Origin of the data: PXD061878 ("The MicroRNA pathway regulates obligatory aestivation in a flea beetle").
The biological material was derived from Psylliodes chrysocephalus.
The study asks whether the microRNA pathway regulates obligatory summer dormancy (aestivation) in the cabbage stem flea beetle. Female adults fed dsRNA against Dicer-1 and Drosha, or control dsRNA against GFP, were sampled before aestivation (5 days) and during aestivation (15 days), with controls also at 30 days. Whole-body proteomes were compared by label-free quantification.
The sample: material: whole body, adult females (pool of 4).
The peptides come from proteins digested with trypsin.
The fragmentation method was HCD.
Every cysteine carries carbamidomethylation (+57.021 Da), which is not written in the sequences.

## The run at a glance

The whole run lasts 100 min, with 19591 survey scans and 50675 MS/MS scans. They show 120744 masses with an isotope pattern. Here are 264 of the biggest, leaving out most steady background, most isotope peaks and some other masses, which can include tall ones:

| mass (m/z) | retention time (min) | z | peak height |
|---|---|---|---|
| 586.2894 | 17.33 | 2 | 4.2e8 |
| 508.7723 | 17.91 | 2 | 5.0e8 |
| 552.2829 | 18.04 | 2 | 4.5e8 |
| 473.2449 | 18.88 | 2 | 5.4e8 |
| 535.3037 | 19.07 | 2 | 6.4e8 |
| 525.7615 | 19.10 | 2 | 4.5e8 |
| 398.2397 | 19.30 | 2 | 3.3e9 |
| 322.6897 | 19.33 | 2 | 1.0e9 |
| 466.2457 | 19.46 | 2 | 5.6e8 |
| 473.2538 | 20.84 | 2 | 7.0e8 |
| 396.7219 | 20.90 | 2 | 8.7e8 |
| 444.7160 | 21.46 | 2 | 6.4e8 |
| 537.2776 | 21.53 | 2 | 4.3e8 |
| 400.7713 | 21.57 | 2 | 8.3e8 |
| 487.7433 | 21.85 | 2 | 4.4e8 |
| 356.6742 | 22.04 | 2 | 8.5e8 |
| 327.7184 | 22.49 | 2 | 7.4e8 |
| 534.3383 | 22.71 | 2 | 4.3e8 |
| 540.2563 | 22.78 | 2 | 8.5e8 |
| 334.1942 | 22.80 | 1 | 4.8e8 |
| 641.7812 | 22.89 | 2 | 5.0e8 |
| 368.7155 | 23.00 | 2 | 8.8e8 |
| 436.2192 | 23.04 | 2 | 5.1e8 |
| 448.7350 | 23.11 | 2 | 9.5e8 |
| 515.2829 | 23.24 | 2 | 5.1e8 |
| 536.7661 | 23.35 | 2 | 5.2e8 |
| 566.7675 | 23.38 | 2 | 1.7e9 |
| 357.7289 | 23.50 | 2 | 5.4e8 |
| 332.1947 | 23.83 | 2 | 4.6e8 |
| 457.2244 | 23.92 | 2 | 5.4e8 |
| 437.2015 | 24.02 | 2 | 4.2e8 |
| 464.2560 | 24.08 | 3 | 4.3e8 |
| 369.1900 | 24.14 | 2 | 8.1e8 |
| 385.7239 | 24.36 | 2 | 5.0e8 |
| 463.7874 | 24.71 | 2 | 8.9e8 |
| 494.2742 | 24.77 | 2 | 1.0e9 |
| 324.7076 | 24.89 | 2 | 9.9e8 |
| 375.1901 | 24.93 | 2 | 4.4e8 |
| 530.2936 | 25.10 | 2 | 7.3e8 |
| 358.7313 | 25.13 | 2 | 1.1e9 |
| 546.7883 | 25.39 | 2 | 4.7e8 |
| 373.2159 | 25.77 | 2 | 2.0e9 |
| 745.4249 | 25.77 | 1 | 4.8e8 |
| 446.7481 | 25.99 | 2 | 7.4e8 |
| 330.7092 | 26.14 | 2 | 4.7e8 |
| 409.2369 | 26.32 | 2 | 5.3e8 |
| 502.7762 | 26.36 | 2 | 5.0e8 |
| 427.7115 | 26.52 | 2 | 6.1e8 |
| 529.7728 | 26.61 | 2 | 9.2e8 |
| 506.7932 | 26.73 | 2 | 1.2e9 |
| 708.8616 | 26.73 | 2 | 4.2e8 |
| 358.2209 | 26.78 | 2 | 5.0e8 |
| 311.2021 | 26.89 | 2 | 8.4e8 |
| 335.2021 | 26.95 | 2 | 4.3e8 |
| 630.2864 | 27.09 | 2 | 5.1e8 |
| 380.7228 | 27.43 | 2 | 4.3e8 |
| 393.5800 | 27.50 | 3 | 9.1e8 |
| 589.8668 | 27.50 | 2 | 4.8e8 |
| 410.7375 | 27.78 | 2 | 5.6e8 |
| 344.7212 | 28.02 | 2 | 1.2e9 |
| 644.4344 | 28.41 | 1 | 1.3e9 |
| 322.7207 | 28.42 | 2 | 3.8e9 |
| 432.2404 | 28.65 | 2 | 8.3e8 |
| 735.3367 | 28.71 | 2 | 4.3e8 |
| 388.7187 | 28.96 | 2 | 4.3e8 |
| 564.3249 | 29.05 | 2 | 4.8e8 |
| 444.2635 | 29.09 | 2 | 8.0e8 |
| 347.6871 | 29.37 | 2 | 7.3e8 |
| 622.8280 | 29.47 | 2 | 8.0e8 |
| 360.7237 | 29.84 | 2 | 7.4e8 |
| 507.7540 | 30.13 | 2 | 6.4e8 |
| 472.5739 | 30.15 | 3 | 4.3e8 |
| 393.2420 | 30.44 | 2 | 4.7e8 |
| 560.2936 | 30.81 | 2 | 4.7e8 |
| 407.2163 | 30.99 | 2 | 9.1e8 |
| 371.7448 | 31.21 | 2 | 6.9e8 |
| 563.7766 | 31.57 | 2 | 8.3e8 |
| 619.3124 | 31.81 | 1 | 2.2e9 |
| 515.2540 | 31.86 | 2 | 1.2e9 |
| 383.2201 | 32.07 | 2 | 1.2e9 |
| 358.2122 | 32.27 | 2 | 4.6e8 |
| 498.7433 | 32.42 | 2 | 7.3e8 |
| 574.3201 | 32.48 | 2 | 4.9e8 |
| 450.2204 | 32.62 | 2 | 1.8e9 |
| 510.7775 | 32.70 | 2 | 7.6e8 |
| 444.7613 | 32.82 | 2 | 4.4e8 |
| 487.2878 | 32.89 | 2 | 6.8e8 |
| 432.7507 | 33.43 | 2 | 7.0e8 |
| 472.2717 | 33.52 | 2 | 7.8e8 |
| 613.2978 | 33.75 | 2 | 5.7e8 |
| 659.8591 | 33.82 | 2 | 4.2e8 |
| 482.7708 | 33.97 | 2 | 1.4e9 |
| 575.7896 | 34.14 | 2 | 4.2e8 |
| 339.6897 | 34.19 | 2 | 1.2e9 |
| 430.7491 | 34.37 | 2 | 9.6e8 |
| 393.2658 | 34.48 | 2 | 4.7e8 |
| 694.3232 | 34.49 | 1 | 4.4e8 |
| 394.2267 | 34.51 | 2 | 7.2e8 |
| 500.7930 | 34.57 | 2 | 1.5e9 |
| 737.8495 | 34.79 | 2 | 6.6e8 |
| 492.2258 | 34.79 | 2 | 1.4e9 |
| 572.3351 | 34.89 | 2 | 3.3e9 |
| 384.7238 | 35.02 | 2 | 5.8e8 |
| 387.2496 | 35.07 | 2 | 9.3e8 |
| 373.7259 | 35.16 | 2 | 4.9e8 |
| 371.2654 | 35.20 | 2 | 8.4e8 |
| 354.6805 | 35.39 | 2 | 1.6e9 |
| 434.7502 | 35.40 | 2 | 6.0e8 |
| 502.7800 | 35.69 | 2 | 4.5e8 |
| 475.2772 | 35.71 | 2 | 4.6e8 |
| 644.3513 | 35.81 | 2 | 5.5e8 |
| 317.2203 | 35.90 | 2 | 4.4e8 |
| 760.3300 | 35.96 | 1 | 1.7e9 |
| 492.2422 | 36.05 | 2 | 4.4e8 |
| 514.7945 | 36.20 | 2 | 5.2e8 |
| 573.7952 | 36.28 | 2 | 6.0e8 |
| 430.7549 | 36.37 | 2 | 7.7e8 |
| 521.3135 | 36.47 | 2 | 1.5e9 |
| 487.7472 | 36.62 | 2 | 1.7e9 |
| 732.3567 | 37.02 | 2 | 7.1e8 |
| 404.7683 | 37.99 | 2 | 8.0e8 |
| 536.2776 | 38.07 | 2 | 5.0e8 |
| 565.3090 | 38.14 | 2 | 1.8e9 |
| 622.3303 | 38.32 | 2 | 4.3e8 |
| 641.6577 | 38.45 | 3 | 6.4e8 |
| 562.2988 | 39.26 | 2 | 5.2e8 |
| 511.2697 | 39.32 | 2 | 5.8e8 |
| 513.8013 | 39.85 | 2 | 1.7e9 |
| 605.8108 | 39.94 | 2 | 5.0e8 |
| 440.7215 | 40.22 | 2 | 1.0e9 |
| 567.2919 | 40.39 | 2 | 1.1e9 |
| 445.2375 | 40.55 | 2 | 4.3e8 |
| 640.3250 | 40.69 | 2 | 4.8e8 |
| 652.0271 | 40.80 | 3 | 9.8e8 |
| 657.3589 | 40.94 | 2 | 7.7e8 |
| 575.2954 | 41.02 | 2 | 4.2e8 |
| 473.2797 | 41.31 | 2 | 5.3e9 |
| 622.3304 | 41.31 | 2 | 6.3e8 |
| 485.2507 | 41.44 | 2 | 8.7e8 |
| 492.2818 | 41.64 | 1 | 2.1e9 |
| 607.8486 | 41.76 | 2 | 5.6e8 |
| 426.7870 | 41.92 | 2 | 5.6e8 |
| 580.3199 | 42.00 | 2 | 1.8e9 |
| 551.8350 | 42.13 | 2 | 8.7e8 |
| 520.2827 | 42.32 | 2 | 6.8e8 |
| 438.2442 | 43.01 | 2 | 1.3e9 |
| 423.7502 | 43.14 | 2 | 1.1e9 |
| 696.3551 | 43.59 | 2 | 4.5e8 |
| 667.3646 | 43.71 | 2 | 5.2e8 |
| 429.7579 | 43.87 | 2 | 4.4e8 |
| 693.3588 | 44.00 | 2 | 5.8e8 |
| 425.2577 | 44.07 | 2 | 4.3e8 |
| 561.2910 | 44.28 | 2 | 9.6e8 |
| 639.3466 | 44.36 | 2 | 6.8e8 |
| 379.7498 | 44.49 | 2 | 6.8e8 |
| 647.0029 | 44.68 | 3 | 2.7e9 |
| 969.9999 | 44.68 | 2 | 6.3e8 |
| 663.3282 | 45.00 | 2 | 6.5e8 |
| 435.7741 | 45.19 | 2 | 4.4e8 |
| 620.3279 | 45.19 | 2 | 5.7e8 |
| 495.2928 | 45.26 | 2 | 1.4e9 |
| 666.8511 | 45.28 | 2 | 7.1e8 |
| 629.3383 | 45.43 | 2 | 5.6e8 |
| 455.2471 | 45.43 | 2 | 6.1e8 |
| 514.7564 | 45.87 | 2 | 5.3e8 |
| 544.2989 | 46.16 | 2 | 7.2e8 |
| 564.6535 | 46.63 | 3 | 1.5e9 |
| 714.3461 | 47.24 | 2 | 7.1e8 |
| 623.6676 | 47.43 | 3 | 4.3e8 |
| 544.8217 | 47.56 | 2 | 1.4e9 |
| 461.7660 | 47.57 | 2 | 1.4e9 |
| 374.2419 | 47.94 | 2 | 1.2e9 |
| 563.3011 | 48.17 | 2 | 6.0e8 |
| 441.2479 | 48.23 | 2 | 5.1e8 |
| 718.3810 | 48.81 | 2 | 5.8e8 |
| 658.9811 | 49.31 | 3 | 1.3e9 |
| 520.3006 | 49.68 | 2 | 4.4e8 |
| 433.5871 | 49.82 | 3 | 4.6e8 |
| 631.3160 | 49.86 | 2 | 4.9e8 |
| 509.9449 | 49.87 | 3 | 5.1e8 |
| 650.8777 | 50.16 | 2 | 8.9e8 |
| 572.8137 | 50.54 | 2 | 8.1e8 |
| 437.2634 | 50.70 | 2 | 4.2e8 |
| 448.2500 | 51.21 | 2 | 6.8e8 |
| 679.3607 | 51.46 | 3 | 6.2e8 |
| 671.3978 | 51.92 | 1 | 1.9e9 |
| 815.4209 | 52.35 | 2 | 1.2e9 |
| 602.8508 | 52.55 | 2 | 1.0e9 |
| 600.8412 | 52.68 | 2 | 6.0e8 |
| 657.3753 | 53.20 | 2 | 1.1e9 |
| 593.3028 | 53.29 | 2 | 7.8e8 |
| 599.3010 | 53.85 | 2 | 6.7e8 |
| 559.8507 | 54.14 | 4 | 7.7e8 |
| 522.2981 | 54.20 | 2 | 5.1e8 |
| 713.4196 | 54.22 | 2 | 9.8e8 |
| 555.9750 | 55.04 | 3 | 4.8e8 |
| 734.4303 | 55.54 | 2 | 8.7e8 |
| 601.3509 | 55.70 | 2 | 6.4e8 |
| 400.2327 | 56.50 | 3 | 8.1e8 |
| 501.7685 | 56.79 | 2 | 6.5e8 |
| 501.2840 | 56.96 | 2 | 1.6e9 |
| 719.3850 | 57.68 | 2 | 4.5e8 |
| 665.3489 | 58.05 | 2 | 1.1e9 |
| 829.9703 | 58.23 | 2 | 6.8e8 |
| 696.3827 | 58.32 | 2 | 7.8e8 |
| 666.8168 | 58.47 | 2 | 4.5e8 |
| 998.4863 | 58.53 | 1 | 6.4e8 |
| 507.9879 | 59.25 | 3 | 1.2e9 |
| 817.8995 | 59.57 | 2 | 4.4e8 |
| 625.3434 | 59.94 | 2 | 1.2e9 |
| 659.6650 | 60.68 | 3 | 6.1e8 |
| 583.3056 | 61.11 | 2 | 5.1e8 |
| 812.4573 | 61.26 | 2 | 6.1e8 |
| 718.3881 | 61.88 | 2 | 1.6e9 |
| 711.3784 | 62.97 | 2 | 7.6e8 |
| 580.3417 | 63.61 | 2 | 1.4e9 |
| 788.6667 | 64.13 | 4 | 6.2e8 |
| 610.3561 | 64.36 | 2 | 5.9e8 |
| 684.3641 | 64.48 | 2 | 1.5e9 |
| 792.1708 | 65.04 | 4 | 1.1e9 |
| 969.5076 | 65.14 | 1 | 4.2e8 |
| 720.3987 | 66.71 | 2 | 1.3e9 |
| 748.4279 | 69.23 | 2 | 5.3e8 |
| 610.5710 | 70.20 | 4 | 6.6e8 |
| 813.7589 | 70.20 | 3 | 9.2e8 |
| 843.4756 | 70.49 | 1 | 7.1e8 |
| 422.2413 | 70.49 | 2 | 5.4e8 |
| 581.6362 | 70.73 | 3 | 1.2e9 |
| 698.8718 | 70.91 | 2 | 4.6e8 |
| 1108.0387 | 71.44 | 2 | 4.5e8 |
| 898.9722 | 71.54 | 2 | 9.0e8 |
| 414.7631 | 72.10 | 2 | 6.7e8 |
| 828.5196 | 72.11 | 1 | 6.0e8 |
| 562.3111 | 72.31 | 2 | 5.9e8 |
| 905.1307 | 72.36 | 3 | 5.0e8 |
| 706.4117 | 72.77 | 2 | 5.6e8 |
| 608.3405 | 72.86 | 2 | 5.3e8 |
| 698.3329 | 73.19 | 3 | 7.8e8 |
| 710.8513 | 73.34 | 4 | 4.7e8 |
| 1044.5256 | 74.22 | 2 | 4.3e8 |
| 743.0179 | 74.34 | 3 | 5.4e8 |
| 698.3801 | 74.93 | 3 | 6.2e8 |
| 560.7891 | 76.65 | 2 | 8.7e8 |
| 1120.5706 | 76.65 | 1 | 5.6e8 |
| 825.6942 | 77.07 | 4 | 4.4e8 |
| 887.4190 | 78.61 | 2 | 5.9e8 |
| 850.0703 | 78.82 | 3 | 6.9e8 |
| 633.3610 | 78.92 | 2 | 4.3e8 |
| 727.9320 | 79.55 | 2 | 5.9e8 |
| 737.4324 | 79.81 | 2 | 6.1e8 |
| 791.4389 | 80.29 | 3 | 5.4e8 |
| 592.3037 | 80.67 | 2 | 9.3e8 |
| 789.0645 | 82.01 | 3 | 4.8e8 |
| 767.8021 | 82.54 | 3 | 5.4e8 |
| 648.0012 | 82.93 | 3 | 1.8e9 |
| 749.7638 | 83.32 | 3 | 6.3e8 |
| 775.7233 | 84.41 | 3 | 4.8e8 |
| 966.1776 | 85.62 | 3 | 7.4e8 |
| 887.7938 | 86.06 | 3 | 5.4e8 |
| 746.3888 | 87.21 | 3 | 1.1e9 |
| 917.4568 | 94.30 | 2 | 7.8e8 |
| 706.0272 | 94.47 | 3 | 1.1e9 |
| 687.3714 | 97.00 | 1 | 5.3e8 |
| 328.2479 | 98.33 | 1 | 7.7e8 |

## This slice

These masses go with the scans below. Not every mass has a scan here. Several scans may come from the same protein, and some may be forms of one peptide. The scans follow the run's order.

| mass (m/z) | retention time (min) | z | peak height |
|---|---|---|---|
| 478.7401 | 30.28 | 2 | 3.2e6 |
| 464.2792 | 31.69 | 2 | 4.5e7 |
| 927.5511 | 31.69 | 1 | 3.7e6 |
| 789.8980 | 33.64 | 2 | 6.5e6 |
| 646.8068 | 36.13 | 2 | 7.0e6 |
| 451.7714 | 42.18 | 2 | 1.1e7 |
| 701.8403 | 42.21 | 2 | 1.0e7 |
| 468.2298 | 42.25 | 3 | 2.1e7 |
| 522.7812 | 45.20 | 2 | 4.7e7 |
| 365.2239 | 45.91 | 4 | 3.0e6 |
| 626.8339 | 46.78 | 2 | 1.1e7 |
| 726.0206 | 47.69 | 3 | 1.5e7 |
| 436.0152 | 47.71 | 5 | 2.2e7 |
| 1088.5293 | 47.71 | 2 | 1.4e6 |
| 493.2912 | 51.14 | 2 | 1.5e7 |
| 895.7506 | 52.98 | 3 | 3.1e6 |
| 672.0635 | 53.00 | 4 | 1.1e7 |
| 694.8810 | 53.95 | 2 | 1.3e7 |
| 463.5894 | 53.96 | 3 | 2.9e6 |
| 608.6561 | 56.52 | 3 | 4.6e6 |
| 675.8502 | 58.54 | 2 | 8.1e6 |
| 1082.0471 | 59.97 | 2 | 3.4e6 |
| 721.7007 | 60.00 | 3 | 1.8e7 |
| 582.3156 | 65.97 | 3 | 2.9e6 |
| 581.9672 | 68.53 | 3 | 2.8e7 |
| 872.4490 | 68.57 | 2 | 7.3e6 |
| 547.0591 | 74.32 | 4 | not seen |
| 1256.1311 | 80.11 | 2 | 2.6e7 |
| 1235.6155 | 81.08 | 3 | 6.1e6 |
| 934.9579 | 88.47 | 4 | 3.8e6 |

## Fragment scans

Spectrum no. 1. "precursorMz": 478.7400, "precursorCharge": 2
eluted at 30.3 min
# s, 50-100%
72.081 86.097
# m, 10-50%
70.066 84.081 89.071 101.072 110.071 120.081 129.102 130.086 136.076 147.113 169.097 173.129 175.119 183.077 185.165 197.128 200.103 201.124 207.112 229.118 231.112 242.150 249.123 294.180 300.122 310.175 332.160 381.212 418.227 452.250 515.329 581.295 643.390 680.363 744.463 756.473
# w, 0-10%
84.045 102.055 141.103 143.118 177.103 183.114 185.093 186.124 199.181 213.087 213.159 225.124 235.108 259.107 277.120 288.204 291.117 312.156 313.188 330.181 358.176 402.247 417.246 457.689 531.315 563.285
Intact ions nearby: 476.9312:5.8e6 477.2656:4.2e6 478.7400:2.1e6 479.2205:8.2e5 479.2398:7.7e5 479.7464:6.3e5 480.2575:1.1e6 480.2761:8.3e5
Peaks accounted for: y(1) (147.11); y(2) (294.18); y(3) (381.21); y(4) (452.25); y(5) (581.30); y(6) (680.36); b(2) (277.12); y(1)-H2O (129.10); y(1)-NH3 (130.09); y(5)-H2O (563.29); b(2)-H2O (259.11); b(3)-H2O (358.18); a(1) (102.06); a(2) (249.12); immonium V (72.08); immonium E-H2O (84.05); immonium K-NH3 (84.08); immonium F (120.08)
Suggested sequence: EFVEASFK
Match confidence: secure, 99%
Source protein: GDP-mannose 4,6-dehydratase (PSYICH_LOCUS6972, A0A9P0GD18)

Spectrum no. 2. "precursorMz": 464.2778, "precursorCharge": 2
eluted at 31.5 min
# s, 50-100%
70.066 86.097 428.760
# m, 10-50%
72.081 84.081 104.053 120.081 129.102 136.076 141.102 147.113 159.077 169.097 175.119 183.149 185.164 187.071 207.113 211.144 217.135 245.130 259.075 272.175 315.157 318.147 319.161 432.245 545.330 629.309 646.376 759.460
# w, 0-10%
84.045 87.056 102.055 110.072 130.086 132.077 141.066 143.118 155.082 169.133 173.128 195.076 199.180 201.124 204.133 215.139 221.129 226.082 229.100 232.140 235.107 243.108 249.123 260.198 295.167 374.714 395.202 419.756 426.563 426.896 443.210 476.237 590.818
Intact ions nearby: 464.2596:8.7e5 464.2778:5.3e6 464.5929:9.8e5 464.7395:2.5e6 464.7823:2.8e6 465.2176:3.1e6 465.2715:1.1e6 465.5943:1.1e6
Peaks accounted for: y(1) (147.11); y(3) (319.16); y(4) (432.25); y(5) (545.33); y(6) (646.38); y(7) (759.46); y(8) 2+ (428.76); b(2) (169.10); y(1)-H2O (129.10); y(1)-NH3 (130.09); y(8)-H2O 2+ (419.76); a(2) (141.10); PI-CO internal (183.15); PI internal (211.14); IT internal (215.14); immonium P (70.07); immonium K-NH3 (84.08); immonium L/I (86.10)
Suggested sequence: APITLIGDK
Match confidence: secure, 99%
Source protein: Uncharacterized protein (PSYICH_LOCUS9059, A0A9P0CU43)

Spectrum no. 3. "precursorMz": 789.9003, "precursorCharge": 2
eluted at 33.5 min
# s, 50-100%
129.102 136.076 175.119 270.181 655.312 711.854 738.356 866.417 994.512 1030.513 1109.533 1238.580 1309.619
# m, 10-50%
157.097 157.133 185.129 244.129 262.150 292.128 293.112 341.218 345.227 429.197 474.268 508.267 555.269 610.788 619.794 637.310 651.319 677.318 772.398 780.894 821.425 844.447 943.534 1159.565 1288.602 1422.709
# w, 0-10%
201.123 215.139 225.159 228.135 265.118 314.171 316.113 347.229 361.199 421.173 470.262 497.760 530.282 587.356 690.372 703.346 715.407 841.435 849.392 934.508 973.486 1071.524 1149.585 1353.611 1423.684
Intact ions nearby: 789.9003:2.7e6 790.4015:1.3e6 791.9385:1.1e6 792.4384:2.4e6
Peaks accounted for: y(1) (175.12); y(2) (361.20); y(3) (508.27); y(4) (637.31); y(5) (738.36); y(6) (866.42); y(7) (994.51); y(7) 2+ (497.76); y(8) (1109.53); y(8) 2+ (555.27); y(9) (1238.58); y(9) 2+ (619.79); y(10) (1309.62); y(10) 2+ (655.31); y(11) (1422.71); y(11) 2+ (711.85); b(2) (157.10); b(3) (270.18); b(4) (341.22); b(5) (470.26); b(8) (841.44); b(10) (1071.52); y(6)-NH3 (849.39); y(9)-H2O 2+ (610.79); y(11)-NH3 2+ (703.35); a(2) (129.10); precursor-H2O 2+ (780.89); IA-CO internal (157.13); IA internal (185.13); DK internal (244.13); IAE internal (314.17); AED internal (316.11); IAED internal (429.20)
Suggested sequence: GVIAEDKQTEFWR
Match confidence: secure, 99%
Source protein: Uncharacterized protein (PSYICH_LOCUS9059, A0A9P0CU43)

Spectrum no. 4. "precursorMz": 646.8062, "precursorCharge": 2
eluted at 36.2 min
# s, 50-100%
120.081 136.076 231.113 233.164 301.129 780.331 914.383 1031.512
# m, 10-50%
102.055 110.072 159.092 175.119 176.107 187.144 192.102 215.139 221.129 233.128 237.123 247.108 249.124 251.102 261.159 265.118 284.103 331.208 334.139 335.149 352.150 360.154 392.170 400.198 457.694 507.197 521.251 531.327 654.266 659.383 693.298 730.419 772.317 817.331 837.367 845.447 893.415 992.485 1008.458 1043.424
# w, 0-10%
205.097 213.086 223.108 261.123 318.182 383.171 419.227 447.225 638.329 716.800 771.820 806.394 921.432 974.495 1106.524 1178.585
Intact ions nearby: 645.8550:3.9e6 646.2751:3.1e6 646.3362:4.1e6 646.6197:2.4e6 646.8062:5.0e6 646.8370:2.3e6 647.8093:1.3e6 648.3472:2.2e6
Peaks accounted for: y(1) (175.12); y(2) (335.15); y(6) (693.30); y(7) (780.33); y(8) (893.42); y(9) (992.49); y(10) (1106.52); b(2) (301.13); b(3) (400.20); b(2)-NH3 (284.10); b(3)-NH3 (383.17); immonium W (159.09)
Suggested sequence: WNVISGSVDCR
Match confidence: secure, 99%
Source protein: Glutamate--cysteine ligase (PSYICH_LOCUS5878, A0A9P0CSK8)
Probably co-isolated: FTEPYFDCGR, charge 2, m/z 646.28; its peaks: b(2) (249.12); y(3) (392.17); y(4) (507.20); y(5) (654.27); y(6) (817.33); y(7) (914.38); y(8) (1043.42)

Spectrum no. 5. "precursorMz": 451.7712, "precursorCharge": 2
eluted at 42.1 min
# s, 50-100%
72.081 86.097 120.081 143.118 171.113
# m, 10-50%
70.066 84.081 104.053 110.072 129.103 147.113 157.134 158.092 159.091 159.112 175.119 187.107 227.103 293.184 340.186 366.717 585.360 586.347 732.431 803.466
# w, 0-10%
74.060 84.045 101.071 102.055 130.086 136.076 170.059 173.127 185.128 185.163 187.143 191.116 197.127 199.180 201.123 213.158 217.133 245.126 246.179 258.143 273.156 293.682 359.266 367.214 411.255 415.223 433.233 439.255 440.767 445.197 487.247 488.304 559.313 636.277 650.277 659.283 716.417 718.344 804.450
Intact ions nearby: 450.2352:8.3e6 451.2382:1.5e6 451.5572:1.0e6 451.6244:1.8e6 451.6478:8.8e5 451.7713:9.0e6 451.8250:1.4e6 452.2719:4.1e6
Peaks accounted for: y(1) (147.11); y(2) (246.18); y(3) (359.27); y(4) (488.30); y(5) (585.36); y(5) 2+ (293.18); y(6) (732.43); y(6) 2+ (366.72); y(7) (803.47); b(2) (171.11); y(1)-H2O (129.10); y(1)-NH3 (130.09); a(2) (143.12); LV-CO internal (185.16); LV internal (213.16); FP-CO internal (217.13); PE internal (227.10); FP internal (245.13); PEL internal (340.19); PELV internal (439.26); immonium P (70.07); immonium V (72.08); immonium E-H2O (84.05); immonium K-NH3 (84.08); immonium L/I (86.10); immonium E (102.06); immonium F (120.08)
Suggested sequence: VAFPELVK
Match confidence: secure, 99%
Source protein: GDP-mannose 4,6-dehydratase (PSYICH_LOCUS6972, A0A9P0GD18)

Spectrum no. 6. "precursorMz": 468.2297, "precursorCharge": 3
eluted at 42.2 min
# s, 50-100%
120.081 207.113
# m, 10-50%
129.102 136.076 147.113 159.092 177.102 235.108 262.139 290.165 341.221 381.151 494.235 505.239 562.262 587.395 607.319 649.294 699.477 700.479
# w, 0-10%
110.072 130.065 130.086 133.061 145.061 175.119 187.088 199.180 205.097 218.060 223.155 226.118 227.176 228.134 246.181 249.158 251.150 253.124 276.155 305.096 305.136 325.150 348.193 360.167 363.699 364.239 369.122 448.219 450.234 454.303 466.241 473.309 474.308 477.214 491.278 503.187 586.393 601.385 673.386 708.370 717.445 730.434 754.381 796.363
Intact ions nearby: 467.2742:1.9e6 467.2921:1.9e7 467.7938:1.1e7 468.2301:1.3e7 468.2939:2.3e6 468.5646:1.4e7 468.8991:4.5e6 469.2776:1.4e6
Peaks accounted for: y(1) (147.11); y(2) (262.14); y(3) (448.22); y(4) (505.24); y(4) 2+ (253.12); y(5) (562.26); y(6) (649.29); y(6) 2+ (325.15); y(7) (796.36); b(3) (381.15); b(4) (494.24); b(5) (607.32); b(6) (754.38); y(1)-H2O (129.10); y(1)-NH3 (130.09); b(4)-NH3 (477.21); a(4) (466.24); SG internal (145.06); IL-CO internal (199.18); HI-CO internal (223.16); IL internal (227.18); HI internal (251.15); immonium H (110.07); immonium F (120.08); immonium W (159.09)
Suggested sequence: DQHILFSGGWDK
Match confidence: secure, 99%
Source protein: Uncharacterized protein (PSYICH_LOCUS9059, A0A9P0CU43)
Probably co-isolated: AYILNIVK, charge 2, m/z 467.29; its peaks: b(2) (235.11); y(2) (246.18); b(3) (348.19); y(4) (473.31); y(5) (586.39); y(6) (699.48)

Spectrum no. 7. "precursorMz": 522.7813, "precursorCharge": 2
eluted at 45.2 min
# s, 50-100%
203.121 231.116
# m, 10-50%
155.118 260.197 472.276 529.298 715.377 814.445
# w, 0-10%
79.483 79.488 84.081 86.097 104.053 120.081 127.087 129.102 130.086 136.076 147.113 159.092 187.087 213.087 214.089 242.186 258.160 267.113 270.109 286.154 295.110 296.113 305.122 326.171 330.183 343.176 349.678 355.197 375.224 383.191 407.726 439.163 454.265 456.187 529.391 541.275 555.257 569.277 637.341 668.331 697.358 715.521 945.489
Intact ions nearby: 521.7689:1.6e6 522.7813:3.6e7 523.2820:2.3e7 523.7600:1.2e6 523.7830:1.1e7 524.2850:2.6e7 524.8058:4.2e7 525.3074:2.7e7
Peaks accounted for: y(1) (147.11); y(2) (260.20); y(3) (375.22); y(4) (472.28); y(5) (529.30); y(6) (715.38); y(7) (814.45); y(7) 2+ (407.73); y(8) (945.49); b(2) (231.12); b(3) (330.18); y(1)-H2O (129.10); y(1)-NH3 (130.09); y(2)-H2O (242.19); y(4)-H2O (454.27); y(6)-NH3 2+ (349.68); a(2) (203.12); PD internal (213.09); VW-CO internal (258.16); GPD internal (270.11); VW internal (286.15); PDL internal (326.17); VWG internal (343.18); GPDL internal (383.19); WGPD internal (456.19); immonium K-NH3 (84.08); immonium L/I (86.10); immonium M (104.05); immonium W (159.09)
Suggested sequence: VMVWGPDLK
Match confidence: secure, 99%
Source protein: Uncharacterized protein (PSYICH_LOCUS9059, A0A9P0CU43)

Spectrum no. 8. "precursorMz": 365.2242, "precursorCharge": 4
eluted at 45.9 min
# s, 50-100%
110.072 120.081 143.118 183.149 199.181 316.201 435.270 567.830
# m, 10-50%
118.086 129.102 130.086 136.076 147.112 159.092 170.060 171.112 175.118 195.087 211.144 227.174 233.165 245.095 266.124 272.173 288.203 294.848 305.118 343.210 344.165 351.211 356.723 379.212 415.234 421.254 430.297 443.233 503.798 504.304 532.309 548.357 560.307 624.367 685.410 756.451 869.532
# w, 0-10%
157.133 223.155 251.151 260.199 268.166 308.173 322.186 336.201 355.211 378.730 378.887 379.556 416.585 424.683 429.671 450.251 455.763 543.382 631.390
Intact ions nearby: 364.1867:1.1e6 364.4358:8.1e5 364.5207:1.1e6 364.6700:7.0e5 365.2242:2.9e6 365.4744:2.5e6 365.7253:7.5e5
Peaks accounted for: y(1) (175.12); y(2) (288.20); y(3) (435.27); y(4) (548.36); y(5) (685.41); y(5) 2+ (343.21); y(6) (756.45); y(6) 2+ (378.73); y(7) (869.53); y(8) 2+ (503.80); y(8) 3+ (336.20); y(9) 2+ (532.31); y(9) 3+ (355.21); y(10) 2+ (567.83); y(10) 3+ (378.89); y(11) 2+ (624.37); y(11) 3+ (416.59); b(2) (211.14); b(9) 2+ (455.76); a(2) (183.15); GH internal (195.09); LL-CO internal (199.18); HI-CO internal (223.16); LL internal (227.17); HI internal (251.15); AGH internal (266.12); GHI internal (308.17); HIA internal (322.19); immonium H (110.07); immonium F (120.08); y(8) 2+ M+1 (504.30)
Suggested sequence: PLLAGHIAHLFIR
Match confidence: secure, 99%
Source protein: Glutamate--cysteine ligase (PSYICH_LOCUS5878, A0A9P0CSK8)

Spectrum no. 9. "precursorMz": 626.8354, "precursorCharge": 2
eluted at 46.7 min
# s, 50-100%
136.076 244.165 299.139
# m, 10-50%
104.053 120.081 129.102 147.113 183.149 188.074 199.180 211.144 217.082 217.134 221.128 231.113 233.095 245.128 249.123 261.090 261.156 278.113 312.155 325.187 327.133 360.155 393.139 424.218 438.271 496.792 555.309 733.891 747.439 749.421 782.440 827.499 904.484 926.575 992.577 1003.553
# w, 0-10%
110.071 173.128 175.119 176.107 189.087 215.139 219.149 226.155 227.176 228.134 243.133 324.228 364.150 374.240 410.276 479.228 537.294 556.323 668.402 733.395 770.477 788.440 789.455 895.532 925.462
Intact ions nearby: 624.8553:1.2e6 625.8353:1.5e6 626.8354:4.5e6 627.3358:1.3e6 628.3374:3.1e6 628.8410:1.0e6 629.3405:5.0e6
Peaks accounted for: y(1) (147.11); y(2) (261.16); y(3) (424.22); y(6) (747.44); b(2) (278.11); b(3) (393.14); y(1)-H2O (129.10); b(2)-NH3 (261.09); IPL internal (324.23); immonium Y (136.08)
Suggested sequence: YNDIPLLYNK
Match confidence: probable, 95%
Source protein: Glutamate--cysteine ligase (PSYICH_LOCUS5878, A0A9P0CSK8)

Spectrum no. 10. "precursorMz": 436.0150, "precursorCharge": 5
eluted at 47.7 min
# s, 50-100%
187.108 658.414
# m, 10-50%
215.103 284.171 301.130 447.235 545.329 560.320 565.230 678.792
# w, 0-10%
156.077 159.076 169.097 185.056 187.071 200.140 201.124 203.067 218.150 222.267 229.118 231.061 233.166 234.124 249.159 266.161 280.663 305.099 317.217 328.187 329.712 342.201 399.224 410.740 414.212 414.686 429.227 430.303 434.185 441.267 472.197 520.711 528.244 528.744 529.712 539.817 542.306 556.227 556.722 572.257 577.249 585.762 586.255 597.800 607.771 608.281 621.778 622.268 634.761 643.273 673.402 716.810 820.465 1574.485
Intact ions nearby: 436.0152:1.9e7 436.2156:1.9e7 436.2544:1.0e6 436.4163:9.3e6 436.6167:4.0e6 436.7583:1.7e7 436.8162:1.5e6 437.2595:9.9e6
Peaks accounted for: y(2) (284.17); y(3) (447.24); y(4) (560.32); y(4) 2+ (280.66); y(5) (673.40); y(6) (820.47); y(6) 2+ (410.74); b(2) (187.07); b(8) 2+ (434.19); b(10) 2+ (565.23); b(11) 2+ (621.78); b(12) 2+ (678.79); y(2)-H2O (266.16); y(3)-H2O (429.23); y(4)-H2O (542.31); b(10)-H2O 2+ (556.23); b(10)-NH3 2+ (556.72); a(2) (159.08); LYH internal (414.21)
Suggested sequence: ADDGDKHQFDINFLLYHK
Match confidence: secure, 99%
Source protein: Uncharacterized protein (PSYICH_LOCUS9059, A0A9P0CU43)
Probably co-isolated: DVLDIVAK, charge 2, m/z 436.76; its peaks: b(2) (215.10); y(2) (218.15); y(3) (317.22); b(3) (328.19); y(4) (430.30); y(5) (545.33); y(6) (658.41)

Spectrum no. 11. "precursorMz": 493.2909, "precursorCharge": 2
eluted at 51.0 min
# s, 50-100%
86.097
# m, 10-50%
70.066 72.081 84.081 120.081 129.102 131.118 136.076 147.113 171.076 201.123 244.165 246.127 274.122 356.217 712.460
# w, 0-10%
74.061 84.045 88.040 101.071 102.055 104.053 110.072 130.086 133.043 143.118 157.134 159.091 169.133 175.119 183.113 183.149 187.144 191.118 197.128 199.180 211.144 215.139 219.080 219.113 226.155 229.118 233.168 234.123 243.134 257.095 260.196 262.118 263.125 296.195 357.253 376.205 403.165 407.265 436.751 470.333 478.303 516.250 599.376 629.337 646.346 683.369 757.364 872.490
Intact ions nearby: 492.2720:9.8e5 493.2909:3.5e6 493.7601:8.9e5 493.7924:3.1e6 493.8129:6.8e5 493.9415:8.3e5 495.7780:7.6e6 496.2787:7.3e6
Peaks accounted for: y(1) (147.11); y(2) (244.17); y(3) (357.25); y(4) (470.33); y(5) (599.38); y(6) (712.46); y(7) (872.49); y(7) 2+ (436.75); b(2) (274.12); b(4) (516.25); b(5) (629.34); y(1)-H2O (129.10); y(1)-NH3 (130.09); y(2)-H2O (226.16); a(2) (246.13); LP-CO internal (183.15); LP internal (211.14); LE-CO internal (215.14); LE internal (243.13); LEL internal (356.22); CLE internal (403.17); immonium P (70.07); immonium E-H2O (84.05); immonium K-NH3 (84.08); immonium L/I (86.10); immonium E (102.06); immonium C(cam) (133.04)
Suggested sequence: LCLELLPK
Match confidence: secure, 99%
Source protein: Cleavage and polyadenylation specificity factor subunit 6 (PSYICH_LOCUS6427, A0A9P0CWT2)

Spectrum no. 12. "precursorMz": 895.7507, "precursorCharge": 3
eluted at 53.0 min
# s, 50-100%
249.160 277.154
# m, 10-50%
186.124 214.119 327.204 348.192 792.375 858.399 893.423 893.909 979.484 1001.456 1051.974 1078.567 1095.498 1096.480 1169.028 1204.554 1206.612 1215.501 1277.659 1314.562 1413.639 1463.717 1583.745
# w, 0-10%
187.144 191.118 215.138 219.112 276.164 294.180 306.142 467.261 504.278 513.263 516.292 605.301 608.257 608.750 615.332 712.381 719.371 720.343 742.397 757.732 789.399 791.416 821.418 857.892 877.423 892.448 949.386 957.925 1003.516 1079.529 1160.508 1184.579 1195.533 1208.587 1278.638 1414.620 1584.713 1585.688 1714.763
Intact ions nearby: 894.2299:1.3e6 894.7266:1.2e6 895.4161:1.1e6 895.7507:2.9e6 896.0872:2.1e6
Peaks accounted for: y(2) (294.18); y(5) (605.30); y(6) (720.34); y(8) (949.39); y(10) (1215.50); y(10) 2+ (608.26); y(11) (1314.56); y(12) (1413.64); y(14) (1583.75); y(14) 2+ (792.38); y(15) (1714.76); y(15) 2+ (857.89); y(16) 2+ (893.42); y(17) 2+ (957.93); y(18) 2+ (1001.46); y(19) 2+ (1051.97); y(20) 2+ (1095.50); y(21) 2+ (1169.03); y(22) 2+ (1204.55); b(2) (277.15); b(3) (348.19); y(21)-NH3 2+ (1160.51); y(22)-H2O 2+ (1195.53); a(2) (249.16); AF-CO internal (191.12); AF internal (219.11); AFS internal (306.14); y(15) 2+ M+1 (858.40)
Suggested sequence: YIAFSTSEAMGIVVHENDDSSHFK selected as M+1
Match confidence: secure, 99%
Source protein: Uncharacterized protein (PSYICH_LOCUS9059, A0A9P0CU43)

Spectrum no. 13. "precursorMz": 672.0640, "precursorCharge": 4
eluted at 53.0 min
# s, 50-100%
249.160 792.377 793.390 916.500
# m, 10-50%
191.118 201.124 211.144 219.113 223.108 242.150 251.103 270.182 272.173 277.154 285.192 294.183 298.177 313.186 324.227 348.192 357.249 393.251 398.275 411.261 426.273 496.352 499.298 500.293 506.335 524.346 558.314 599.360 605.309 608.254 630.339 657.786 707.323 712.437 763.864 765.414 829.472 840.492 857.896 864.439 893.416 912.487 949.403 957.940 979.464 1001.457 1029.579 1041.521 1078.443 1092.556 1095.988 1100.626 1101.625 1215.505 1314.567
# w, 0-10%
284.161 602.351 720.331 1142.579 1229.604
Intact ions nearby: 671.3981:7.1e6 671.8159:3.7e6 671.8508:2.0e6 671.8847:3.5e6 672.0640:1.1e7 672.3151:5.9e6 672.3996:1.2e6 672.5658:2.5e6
Peaks accounted for: y(2) (294.18); y(5) (605.31); y(6) (720.33); y(8) (949.40); y(9) (1078.44); y(10) (1215.51); y(10) 2+ (608.25); y(11) (1314.57); y(11) 2+ (657.79); y(12) 2+ (707.32); y(13) 2+ (763.86); y(14) 2+ (792.38); y(15) 2+ (857.90); y(16) 2+ (893.42); y(17) 2+ (957.94); y(18) 2+ (1001.46); b(2) (277.15); b(3) (348.19); a(2) (249.16); GIV internal (270.18)
Suggested sequence: YIAFSTSEAMGIVVHENDDSSHFK selected as M+1
Match confidence: secure, 99%
Source protein: Uncharacterized protein (PSYICH_LOCUS9059, A0A9P0CU43)

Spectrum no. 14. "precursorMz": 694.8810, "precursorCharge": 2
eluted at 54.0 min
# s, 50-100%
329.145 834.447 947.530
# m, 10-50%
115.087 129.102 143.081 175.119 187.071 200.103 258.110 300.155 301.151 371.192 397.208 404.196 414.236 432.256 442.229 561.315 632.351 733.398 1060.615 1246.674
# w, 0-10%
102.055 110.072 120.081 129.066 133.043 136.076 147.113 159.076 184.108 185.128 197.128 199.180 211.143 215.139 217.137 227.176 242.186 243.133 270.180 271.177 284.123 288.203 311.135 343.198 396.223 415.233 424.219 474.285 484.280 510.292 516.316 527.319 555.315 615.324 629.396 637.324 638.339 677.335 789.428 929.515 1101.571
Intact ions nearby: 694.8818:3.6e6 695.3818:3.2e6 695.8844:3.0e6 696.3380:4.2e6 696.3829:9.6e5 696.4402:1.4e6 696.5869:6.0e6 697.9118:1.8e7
Peaks accounted for: y(1) (175.12); y(2) (288.20); y(3) (474.29); y(4) (561.32); y(5) (632.35); y(6) (733.40); y(7) (834.45); y(8) (947.53); y(9) (1060.62); y(11) (1246.67); b(2) (143.08); b(3) (200.10); b(4) (329.15); b(5) (442.23); b(6) (555.32); y(2)-NH3 (271.18); y(5)-NH3 (615.32); y(8)-H2O (929.52); b(4)-H2O (311.14); b(5)-H2O (424.22); a(2) (115.09); a(4) (301.15); a(5) (414.24); a(6) (527.32); AG internal (129.07); AS internal (159.08); GE internal (187.07); LT-H2O internal (197.13); IL-CO internal (199.18); LT internal (215.14); IL internal (227.18); EI internal (243.13); AGE internal (258.11); GEI internal (300.16); AGEI internal (371.19); immonium E (102.06)
Suggested sequence: AAGEILTTASWIR
Match confidence: secure, 99%
Source protein: Glutamate--cysteine ligase (PSYICH_LOCUS5878, A0A9P0CSK8)

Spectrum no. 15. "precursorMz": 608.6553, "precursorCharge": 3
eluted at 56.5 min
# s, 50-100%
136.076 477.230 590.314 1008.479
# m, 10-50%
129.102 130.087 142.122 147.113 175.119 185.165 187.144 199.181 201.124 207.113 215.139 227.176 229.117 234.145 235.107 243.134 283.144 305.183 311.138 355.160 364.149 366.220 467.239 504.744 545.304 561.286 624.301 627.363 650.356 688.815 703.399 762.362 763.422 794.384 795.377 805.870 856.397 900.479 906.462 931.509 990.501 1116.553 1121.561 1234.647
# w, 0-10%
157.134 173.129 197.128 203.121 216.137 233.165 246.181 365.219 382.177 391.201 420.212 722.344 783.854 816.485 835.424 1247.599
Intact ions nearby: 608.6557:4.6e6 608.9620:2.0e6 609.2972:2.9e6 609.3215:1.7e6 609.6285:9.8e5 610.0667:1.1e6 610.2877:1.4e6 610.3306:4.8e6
Peaks accounted for: y(1) (147.11); y(2) (234.15); y(3) (305.18); y(4) (420.21); y(5) (477.23); y(6) (590.31); y(7) (703.40); y(8) (816.49); y(9) (931.51); b(2) (311.14); b(3) (467.24); b(6) (794.38); b(8) (1008.48); b(8) 2+ (504.74); b(9) (1121.56); b(9) 2+ (561.29); b(10) (1234.65); y(1)-H2O (129.10); y(1)-NH3 (130.09); y(2)-H2O (216.14); a(2) (283.14); LL-CO internal (199.18); EV-CO internal (201.12); LL internal (227.18); EV internal (229.12); immonium Y (136.08)
Suggested sequence: YFRPTEVDLLLGDASK
Match confidence: secure, 99%
Source protein: GDP-mannose 4,6-dehydratase (PSYICH_LOCUS6972, A0A9P0GD18)

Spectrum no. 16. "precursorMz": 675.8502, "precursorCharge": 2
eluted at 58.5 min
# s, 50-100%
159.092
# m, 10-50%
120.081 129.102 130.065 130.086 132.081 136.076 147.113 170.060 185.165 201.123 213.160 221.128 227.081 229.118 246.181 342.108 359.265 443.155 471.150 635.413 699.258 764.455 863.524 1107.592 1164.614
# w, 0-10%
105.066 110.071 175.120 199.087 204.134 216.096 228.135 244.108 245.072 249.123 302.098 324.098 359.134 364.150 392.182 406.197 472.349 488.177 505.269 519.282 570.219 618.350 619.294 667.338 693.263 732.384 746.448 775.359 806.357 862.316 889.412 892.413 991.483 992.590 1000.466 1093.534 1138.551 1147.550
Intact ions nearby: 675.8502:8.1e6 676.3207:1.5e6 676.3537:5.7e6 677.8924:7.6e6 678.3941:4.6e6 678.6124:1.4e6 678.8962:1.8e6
Peaks accounted for: y(1) (147.11); y(2) (246.18); y(3) (359.27); y(4) (472.35); y(5) (635.41); y(6) (764.46); y(7) (863.52); y(9) (1107.59); y(10) (1164.61); b(2) (244.11); b(3) (359.13); b(4) (488.18); y(1)-H2O (129.10); y(1)-NH3 (130.09); y(6)-H2O (746.45); precursor-NH3 2+ (667.34); IV-CO internal (185.17); EV-CO internal (201.12); IV internal (213.16); EV internal (229.12); GDE internal (302.10); VEY internal (392.18); EYI internal (406.20); VEYI internal (505.27); EYII internal (519.28); immonium Y (136.08); immonium W (159.09)
Suggested sequence: WGDEVEYIIVK
Match confidence: secure, 99%
Source protein: Glutamate--cysteine ligase (PSYICH_LOCUS5878, A0A9P0CSK8)

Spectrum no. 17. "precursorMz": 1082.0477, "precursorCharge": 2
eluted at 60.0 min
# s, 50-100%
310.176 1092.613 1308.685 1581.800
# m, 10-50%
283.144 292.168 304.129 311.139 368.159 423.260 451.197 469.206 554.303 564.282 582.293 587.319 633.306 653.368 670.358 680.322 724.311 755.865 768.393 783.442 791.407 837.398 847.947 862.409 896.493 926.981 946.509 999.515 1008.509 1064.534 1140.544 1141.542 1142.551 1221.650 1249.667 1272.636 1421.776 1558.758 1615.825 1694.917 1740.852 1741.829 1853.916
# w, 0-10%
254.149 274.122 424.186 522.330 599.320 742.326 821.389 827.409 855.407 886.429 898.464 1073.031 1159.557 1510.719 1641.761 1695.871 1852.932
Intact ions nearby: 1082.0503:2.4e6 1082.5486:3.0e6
Peaks accounted for: y(2) (310.18); y(3) (423.26); y(4) (522.33); y(5) (653.37); y(6) (768.39); y(7) (896.49); y(9) (1092.61); y(10) (1221.65); y(11) (1308.69); y(12) (1421.78); y(13) (1581.80); y(13) 2+ (791.41); y(14) 2+ (847.95); y(15) 2+ (898.46); y(16) (1852.93); y(16) 2+ (926.98); y(17) 2+ (1008.51); b(2) (311.14); b(3) (368.16); b(4) (469.21); b(5) (582.29); b(6) (742.33); b(7) (855.41); b(13) (1510.72); b(13) 2+ (755.87); b(14) (1641.76); b(14) 2+ (821.39); b(15) (1740.85); b(16) (1853.92); y(2)-H2O (292.17); y(17)-H2O 2+ (999.52); b(4)-H2O (451.20); b(5)-H2O (564.28); b(6)-H2O (724.31); b(7)-H2O (837.40); b(15)-NH3 2+ (862.41); a(2) (283.14); a(7) (827.41); precursor-H2O 2+ (1073.03); LC internal (274.12); PVKDMV internal (670.36)
Suggested sequence: FYGTLCISEPVKDMVIYK
Match confidence: secure, 99%
Source protein: Uncharacterized protein (PSYICH_LOCUS9059, A0A9P0CU43)

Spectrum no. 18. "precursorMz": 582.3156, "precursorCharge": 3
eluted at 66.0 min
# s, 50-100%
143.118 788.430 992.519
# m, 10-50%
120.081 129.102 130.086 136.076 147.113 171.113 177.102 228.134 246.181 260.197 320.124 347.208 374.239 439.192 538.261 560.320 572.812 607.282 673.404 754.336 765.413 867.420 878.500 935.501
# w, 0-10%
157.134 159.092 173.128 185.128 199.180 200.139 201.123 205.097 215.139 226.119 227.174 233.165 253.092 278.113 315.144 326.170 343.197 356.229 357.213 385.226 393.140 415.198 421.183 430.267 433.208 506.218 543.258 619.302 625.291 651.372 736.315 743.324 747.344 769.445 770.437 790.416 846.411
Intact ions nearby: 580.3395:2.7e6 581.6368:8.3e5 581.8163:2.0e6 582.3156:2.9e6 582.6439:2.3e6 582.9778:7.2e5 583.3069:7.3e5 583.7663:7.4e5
Peaks accounted for: y(1) (147.11); y(2) (260.20); y(5) (651.37); y(6) (765.41); y(7) (878.50); b(2) (253.09); b(4) (439.19); b(5) (538.26); b(6) (625.29); b(7) (754.34); b(8) (867.42); y(1)-H2O (129.10); y(1)-NH3 (130.09); b(4)-H2O (421.18); b(6)-H2O (607.28); NYD internal (393.14); immonium Y (136.08)
Suggested sequence: HDSVVSEIINYDLLK
Match confidence: probable, 90%
Source protein: Glutamate--cysteine ligase (PSYICH_LOCUS5878, A0A9P0CSK8)

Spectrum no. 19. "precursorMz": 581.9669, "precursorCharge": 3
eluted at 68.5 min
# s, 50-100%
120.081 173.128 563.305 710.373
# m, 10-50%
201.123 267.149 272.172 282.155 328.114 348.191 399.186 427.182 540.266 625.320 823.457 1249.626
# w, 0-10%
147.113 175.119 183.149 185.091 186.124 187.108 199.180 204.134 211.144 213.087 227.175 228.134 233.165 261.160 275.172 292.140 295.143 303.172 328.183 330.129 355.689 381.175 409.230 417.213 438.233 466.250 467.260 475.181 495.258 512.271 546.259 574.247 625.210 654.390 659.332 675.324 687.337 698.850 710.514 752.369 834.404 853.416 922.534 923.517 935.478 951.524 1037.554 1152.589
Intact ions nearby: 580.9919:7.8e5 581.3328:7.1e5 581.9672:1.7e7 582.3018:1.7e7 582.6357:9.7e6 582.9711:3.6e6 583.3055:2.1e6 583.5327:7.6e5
Peaks accounted for: y(1) (175.12); y(2) (272.17); y(3) (409.23); y(4) (466.25); y(5) (563.31); y(5) 2+ (282.16); y(6) (710.37); y(6) 2+ (355.69); y(7) (823.46); y(8) (922.53); y(9) (1037.55); y(10) (1152.59); y(11) (1249.63); y(11) 2+ (625.32); y(12) 2+ (698.85); b(2) (201.12); b(3) (348.19); b(4) (495.26); a(2) (173.13); PD-CO internal (185.09); PD internal (213.09); LF-CO internal (233.17); LF internal (261.16); FF-CO internal (267.15); PGH internal (292.14); FF internal (295.14); PDD internal (328.11); DDV internal (330.13); PDDV internal (427.18); FPDD internal (475.18); PDDVI internal (540.27); PDDVIF internal (687.34); immonium F (120.08)
Suggested sequence: SLFFPDDVIFPGHPR
Match confidence: secure, 99%
Source protein: Glutamate--cysteine ligase (PSYICH_LOCUS5878, A0A9P0CSK8)

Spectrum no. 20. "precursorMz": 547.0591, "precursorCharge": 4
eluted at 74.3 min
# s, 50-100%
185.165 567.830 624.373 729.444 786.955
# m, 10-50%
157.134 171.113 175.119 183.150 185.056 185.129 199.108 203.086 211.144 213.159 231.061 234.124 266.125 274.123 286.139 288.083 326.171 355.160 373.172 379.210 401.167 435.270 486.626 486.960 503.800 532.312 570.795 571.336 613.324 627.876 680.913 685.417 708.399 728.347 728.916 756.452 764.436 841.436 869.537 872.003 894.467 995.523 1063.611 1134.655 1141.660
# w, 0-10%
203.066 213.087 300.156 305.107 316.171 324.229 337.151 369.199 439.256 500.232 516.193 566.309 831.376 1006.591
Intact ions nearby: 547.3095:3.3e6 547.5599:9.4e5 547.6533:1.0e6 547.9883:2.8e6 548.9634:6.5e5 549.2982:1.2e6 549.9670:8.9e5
Against scan 8, this peptide measures about 727.34 Da heavier. Shared peaks include scan 8's y(3), y(5), y(6), y(7), y(8) 2+, y(9) 2+, y(10) 2+ and y(11) 2+.
Peaks accounted for: y(1) (175.12); y(3) (435.27); y(5) (685.42); y(6) (756.45); y(7) (869.54); y(8) (1006.59); y(8) 2+ (503.80); y(9) (1063.61); y(9) 2+ (532.31); y(10) (1134.66); y(10) 2+ (567.83); y(11) 2+ (624.37); y(12) 2+ (680.91); y(13) 2+ (729.44); y(13) 3+ (486.63); y(14) 2+ (786.96); y(16) 2+ (872.00); b(2) (213.16); b(5) (500.23); b(6) (613.32); b(7) (728.35); a(2) (185.17); LA-CO internal (157.13); GI internal (171.11); PL-CO internal (183.15); LA internal (185.13); DN[Deamidated]-CO internal (203.07); PL internal (211.14); DP internal (213.09); DN[Deamidated] internal (231.06); AGH internal (266.13); N[Deamidated]GI internal (286.14); DN[Deamidated]G internal (288.08); PLL internal (324.23); IDP internal (326.17); LAGH internal (379.21); DN[Deamidated]GI internal (401.17); IDPL internal (439.26); y(13) 3+ M+1 (486.96)
Suggested sequence: LVDN[Deamidated]GIDPLLAGHIAHLFIR
Match confidence: probable, 95%
Source protein: Glutamate--cysteine ligase (PSYICH_LOCUS5878, A0A9P0CSK8)

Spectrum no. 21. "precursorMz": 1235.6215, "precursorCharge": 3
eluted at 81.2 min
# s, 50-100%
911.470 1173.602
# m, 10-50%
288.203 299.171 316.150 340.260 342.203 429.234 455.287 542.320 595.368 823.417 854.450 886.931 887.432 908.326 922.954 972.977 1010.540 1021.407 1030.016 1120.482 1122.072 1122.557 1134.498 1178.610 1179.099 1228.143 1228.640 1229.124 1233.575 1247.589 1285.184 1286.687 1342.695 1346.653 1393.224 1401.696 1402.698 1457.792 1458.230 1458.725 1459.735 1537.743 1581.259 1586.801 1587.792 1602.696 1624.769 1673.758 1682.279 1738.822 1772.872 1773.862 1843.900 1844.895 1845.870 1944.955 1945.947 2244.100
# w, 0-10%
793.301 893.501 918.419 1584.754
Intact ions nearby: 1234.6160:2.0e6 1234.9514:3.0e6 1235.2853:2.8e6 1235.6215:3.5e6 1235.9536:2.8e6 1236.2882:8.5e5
Peaks accounted for: y(2) (288.20); y(5) (595.37); y(8) (854.45); y(9) (911.47); y(10) (1010.54); y(11) (1173.60); y(12) (1286.69); y(13) (1401.70); y(14) (1458.73); y(15) (1586.80); y(17) (1772.87); y(17) 2+ (886.93); y(18) (1843.90); y(19) (1944.96); y(19) 2+ (972.98); y(22) (2244.10); y(22) 2+ (1122.56); y(23) 2+ (1179.10); y(24) 2+ (1228.64); y(25) 2+ (1285.18); y(26) 2+ (1342.70); y(27) 2+ (1393.22); y(29) 2+ (1537.74); y(30) 2+ (1581.26); y(31) 2+ (1624.77); y(32) 2+ (1682.28); y(33) 2+ (1738.82); b(3) (340.26); b(4) (455.29); b(5) (542.32); b(8) (918.42); b(10) (1134.50); b(11) (1247.59); b(12) (1346.65); b(13) (1459.74); y(32)-NH3 2+ (1673.76); LDS internal (316.15); ILD internal (342.20); ILDS internal (429.23); y(17) 2+ M+1 (887.43); y(13) M+1 (1402.70); y(15) M+1 (1587.79); y(17) M+1 (1773.86); y(18) M+1 (1844.90); y(19) M+1 (1945.95)
Suggested sequence: LILDSSCETDIVIN[Deamidated]AITAGEQGDIYVGGSDGHIIR selected as M+2
Match confidence: favoured, 80%
Close rivals: LILDSSCETDIVINAITAGEQ[Deamidated]GDIYVGGSDGHIIR selected as M+2 [outside chance, 10%]
Source protein: Uncharacterized protein (PSYICH_LOCUS9059, A0A9P0CU43)

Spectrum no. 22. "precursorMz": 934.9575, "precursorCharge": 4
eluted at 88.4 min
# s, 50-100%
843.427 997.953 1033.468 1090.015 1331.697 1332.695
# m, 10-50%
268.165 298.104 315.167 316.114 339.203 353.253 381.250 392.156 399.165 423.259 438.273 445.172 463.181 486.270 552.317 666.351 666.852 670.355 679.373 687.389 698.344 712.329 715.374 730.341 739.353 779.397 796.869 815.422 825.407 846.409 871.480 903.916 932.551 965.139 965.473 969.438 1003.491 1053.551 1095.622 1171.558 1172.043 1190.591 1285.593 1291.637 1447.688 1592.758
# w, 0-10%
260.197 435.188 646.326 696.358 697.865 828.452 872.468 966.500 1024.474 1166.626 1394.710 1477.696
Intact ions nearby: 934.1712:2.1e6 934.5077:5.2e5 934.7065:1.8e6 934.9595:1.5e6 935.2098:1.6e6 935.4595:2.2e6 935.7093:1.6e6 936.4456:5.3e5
Peaks accounted for: y(2) (260.20); y(3) (423.26); y(5) (679.37); y(9) (1190.59); y(10) (1291.64); y(10) 2+ (646.33); y(12) (1477.70); y(12) 2+ (739.35); y(13) (1592.76); y(13) 2+ (796.87); y(14) 2+ (846.41); y(15) 2+ (903.92); y(16) 2+ (969.44); y(17) 2+ (997.95); y(18) 2+ (1033.47); y(19) 2+ (1090.02); y(20) 2+ (1171.56); y(22) 2+ (1285.59); y(25) 3+ (965.14); b(3) (316.11); b(4) (463.18); b(7) (730.34); b(8) (843.43); b(10) (1053.55); b(11) (1166.63); b(13) (1394.71); y(18)-H2O 2+ (1024.47); b(3)-H2O (298.10); b(4)-H2O (445.17); b(7)-H2O (712.33); b(8)-H2O (825.41); a(4) (435.19); PGL internal (268.17); PGLI internal (381.25); NNY internal (392.16); PLIN internal (438.27); PLINN internal (552.32); PLINNY internal (715.37); y(25) 3+ M+1 (965.47)
Suggested sequence: EGEFPGLIPLINNYLAGMDVDADTHCTIQQYLK selected as M+1
Match confidence: secure, 99%
Source protein: Glutamate--cysteine ligase (PSYICH_LOCUS5878, A0A9P0CSK8)

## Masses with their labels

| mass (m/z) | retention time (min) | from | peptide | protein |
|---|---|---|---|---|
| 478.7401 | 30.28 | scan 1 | EFVEASFK | GDP-mannose 4,6-dehydratase (A0A9P0GD18) |
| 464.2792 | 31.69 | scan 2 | APITLIGDK | Uncharacterized protein (A0A9P0CU43) |
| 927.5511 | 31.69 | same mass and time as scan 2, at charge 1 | APITLIGDK | Uncharacterized protein (A0A9P0CU43) |
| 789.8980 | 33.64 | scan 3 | GVIAEDKQTEFWR | Uncharacterized protein (A0A9P0CU43) |
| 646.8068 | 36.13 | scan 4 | WNVISGSVDCR | Glutamate--cysteine ligase (A0A9P0CSK8) |
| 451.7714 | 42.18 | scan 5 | VAFPELVK | GDP-mannose 4,6-dehydratase (A0A9P0GD18) |
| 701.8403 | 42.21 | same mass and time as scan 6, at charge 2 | DQHILFSGGWDK | Uncharacterized protein (A0A9P0CU43) |
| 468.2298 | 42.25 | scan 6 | DQHILFSGGWDK | Uncharacterized protein (A0A9P0CU43) |
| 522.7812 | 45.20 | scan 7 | VMVWGPDLK | Uncharacterized protein (A0A9P0CU43) |
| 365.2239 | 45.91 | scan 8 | PLLAGHIAHLFIR | Glutamate--cysteine ligase (A0A9P0CSK8) |
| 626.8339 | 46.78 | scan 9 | YNDIPLLYNK | Glutamate--cysteine ligase (A0A9P0CSK8) |
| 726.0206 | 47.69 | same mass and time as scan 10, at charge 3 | ADDGDKHQFDINFLLYHK | Uncharacterized protein (A0A9P0CU43) |
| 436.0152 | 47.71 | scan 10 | ADDGDKHQFDINFLLYHK | Uncharacterized protein (A0A9P0CU43) |
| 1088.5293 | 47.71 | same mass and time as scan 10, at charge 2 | ADDGDKHQFDINFLLYHK | Uncharacterized protein (A0A9P0CU43) |
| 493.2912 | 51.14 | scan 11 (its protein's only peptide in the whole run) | LCLELLPK | Cleavage and polyadenylation specificity factor subunit 6 (A0A9P0CWT2) (rests on one peptide) |
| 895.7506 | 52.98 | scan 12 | YIAFSTSEAMGIVVHENDDSSHFK selected as M+1 | Uncharacterized protein (A0A9P0CU43) |
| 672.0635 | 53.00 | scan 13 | YIAFSTSEAMGIVVHENDDSSHFK selected as M+1 | Uncharacterized protein (A0A9P0CU43) |
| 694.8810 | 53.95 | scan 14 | AAGEILTTASWIR | Glutamate--cysteine ligase (A0A9P0CSK8) |
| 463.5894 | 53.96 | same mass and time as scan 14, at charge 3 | AAGEILTTASWIR | Glutamate--cysteine ligase (A0A9P0CSK8) |
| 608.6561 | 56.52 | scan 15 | YFRPTEVDLLLGDASK | GDP-mannose 4,6-dehydratase (A0A9P0GD18) |
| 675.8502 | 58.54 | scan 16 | WGDEVEYIIVK | Glutamate--cysteine ligase (A0A9P0CSK8) |
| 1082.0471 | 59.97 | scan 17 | FYGTLCISEPVKDMVIYK | Uncharacterized protein (A0A9P0CU43) |
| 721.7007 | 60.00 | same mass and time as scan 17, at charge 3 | FYGTLCISEPVKDMVIYK | Uncharacterized protein (A0A9P0CU43) |
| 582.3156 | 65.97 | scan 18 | HDSVVSEIINYDLLK | Glutamate--cysteine ligase (A0A9P0CSK8) |
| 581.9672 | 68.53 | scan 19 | SLFFPDDVIFPGHPR | Glutamate--cysteine ligase (A0A9P0CSK8) |
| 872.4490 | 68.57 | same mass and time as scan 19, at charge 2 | SLFFPDDVIFPGHPR | Glutamate--cysteine ligase (A0A9P0CSK8) |
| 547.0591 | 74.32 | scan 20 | LVDN[Deamidated]GIDPLLAGHIAHLFIR | Glutamate--cysteine ligase (A0A9P0CSK8) |
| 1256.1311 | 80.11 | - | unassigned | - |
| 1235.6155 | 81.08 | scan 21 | LILDSSCETDIVIN[Deamidated]AITAGEQGDIYVGGSDGHIIR selected as M+2 (uncertain) | Uncharacterized protein (A0A9P0CU43) |
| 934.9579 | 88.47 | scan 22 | EGEFPGLIPLINNYLAGMDVDADTHCTIQQYLK selected as M+1 | Glutamate--cysteine ligase (A0A9P0CSK8) |

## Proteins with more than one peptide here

- Scans 1, 5 and 15: 3 peptides of GDP-mannose 4,6-dehydratase (PSYICH_LOCUS6972, A0A9P0GD18). These scans cover residues 267-274, 307-322 and 333-340 of its 356 residues.
- Scans 2, 3, 6, 7, 10, 12, 13, 17 and 21: 8 peptides of Uncharacterized protein (PSYICH_LOCUS9059, A0A9P0CU43). These scans cover residues 9-26, 38-46, 89-101, 126-143, 177-209, 232-243 and 255-289 of its 293 residues.
- Scans 4, 8, 9, 14, 16, 18, 19, 20 and 22: 9 peptides of Glutamate--cysteine ligase (PSYICH_LOCUS5878, A0A9P0CSK8). These scans cover residues 47-57, 171-185, 293-303, 339-348, 354-373, 527-559, 565-577 and 588-602 of its 638 residues.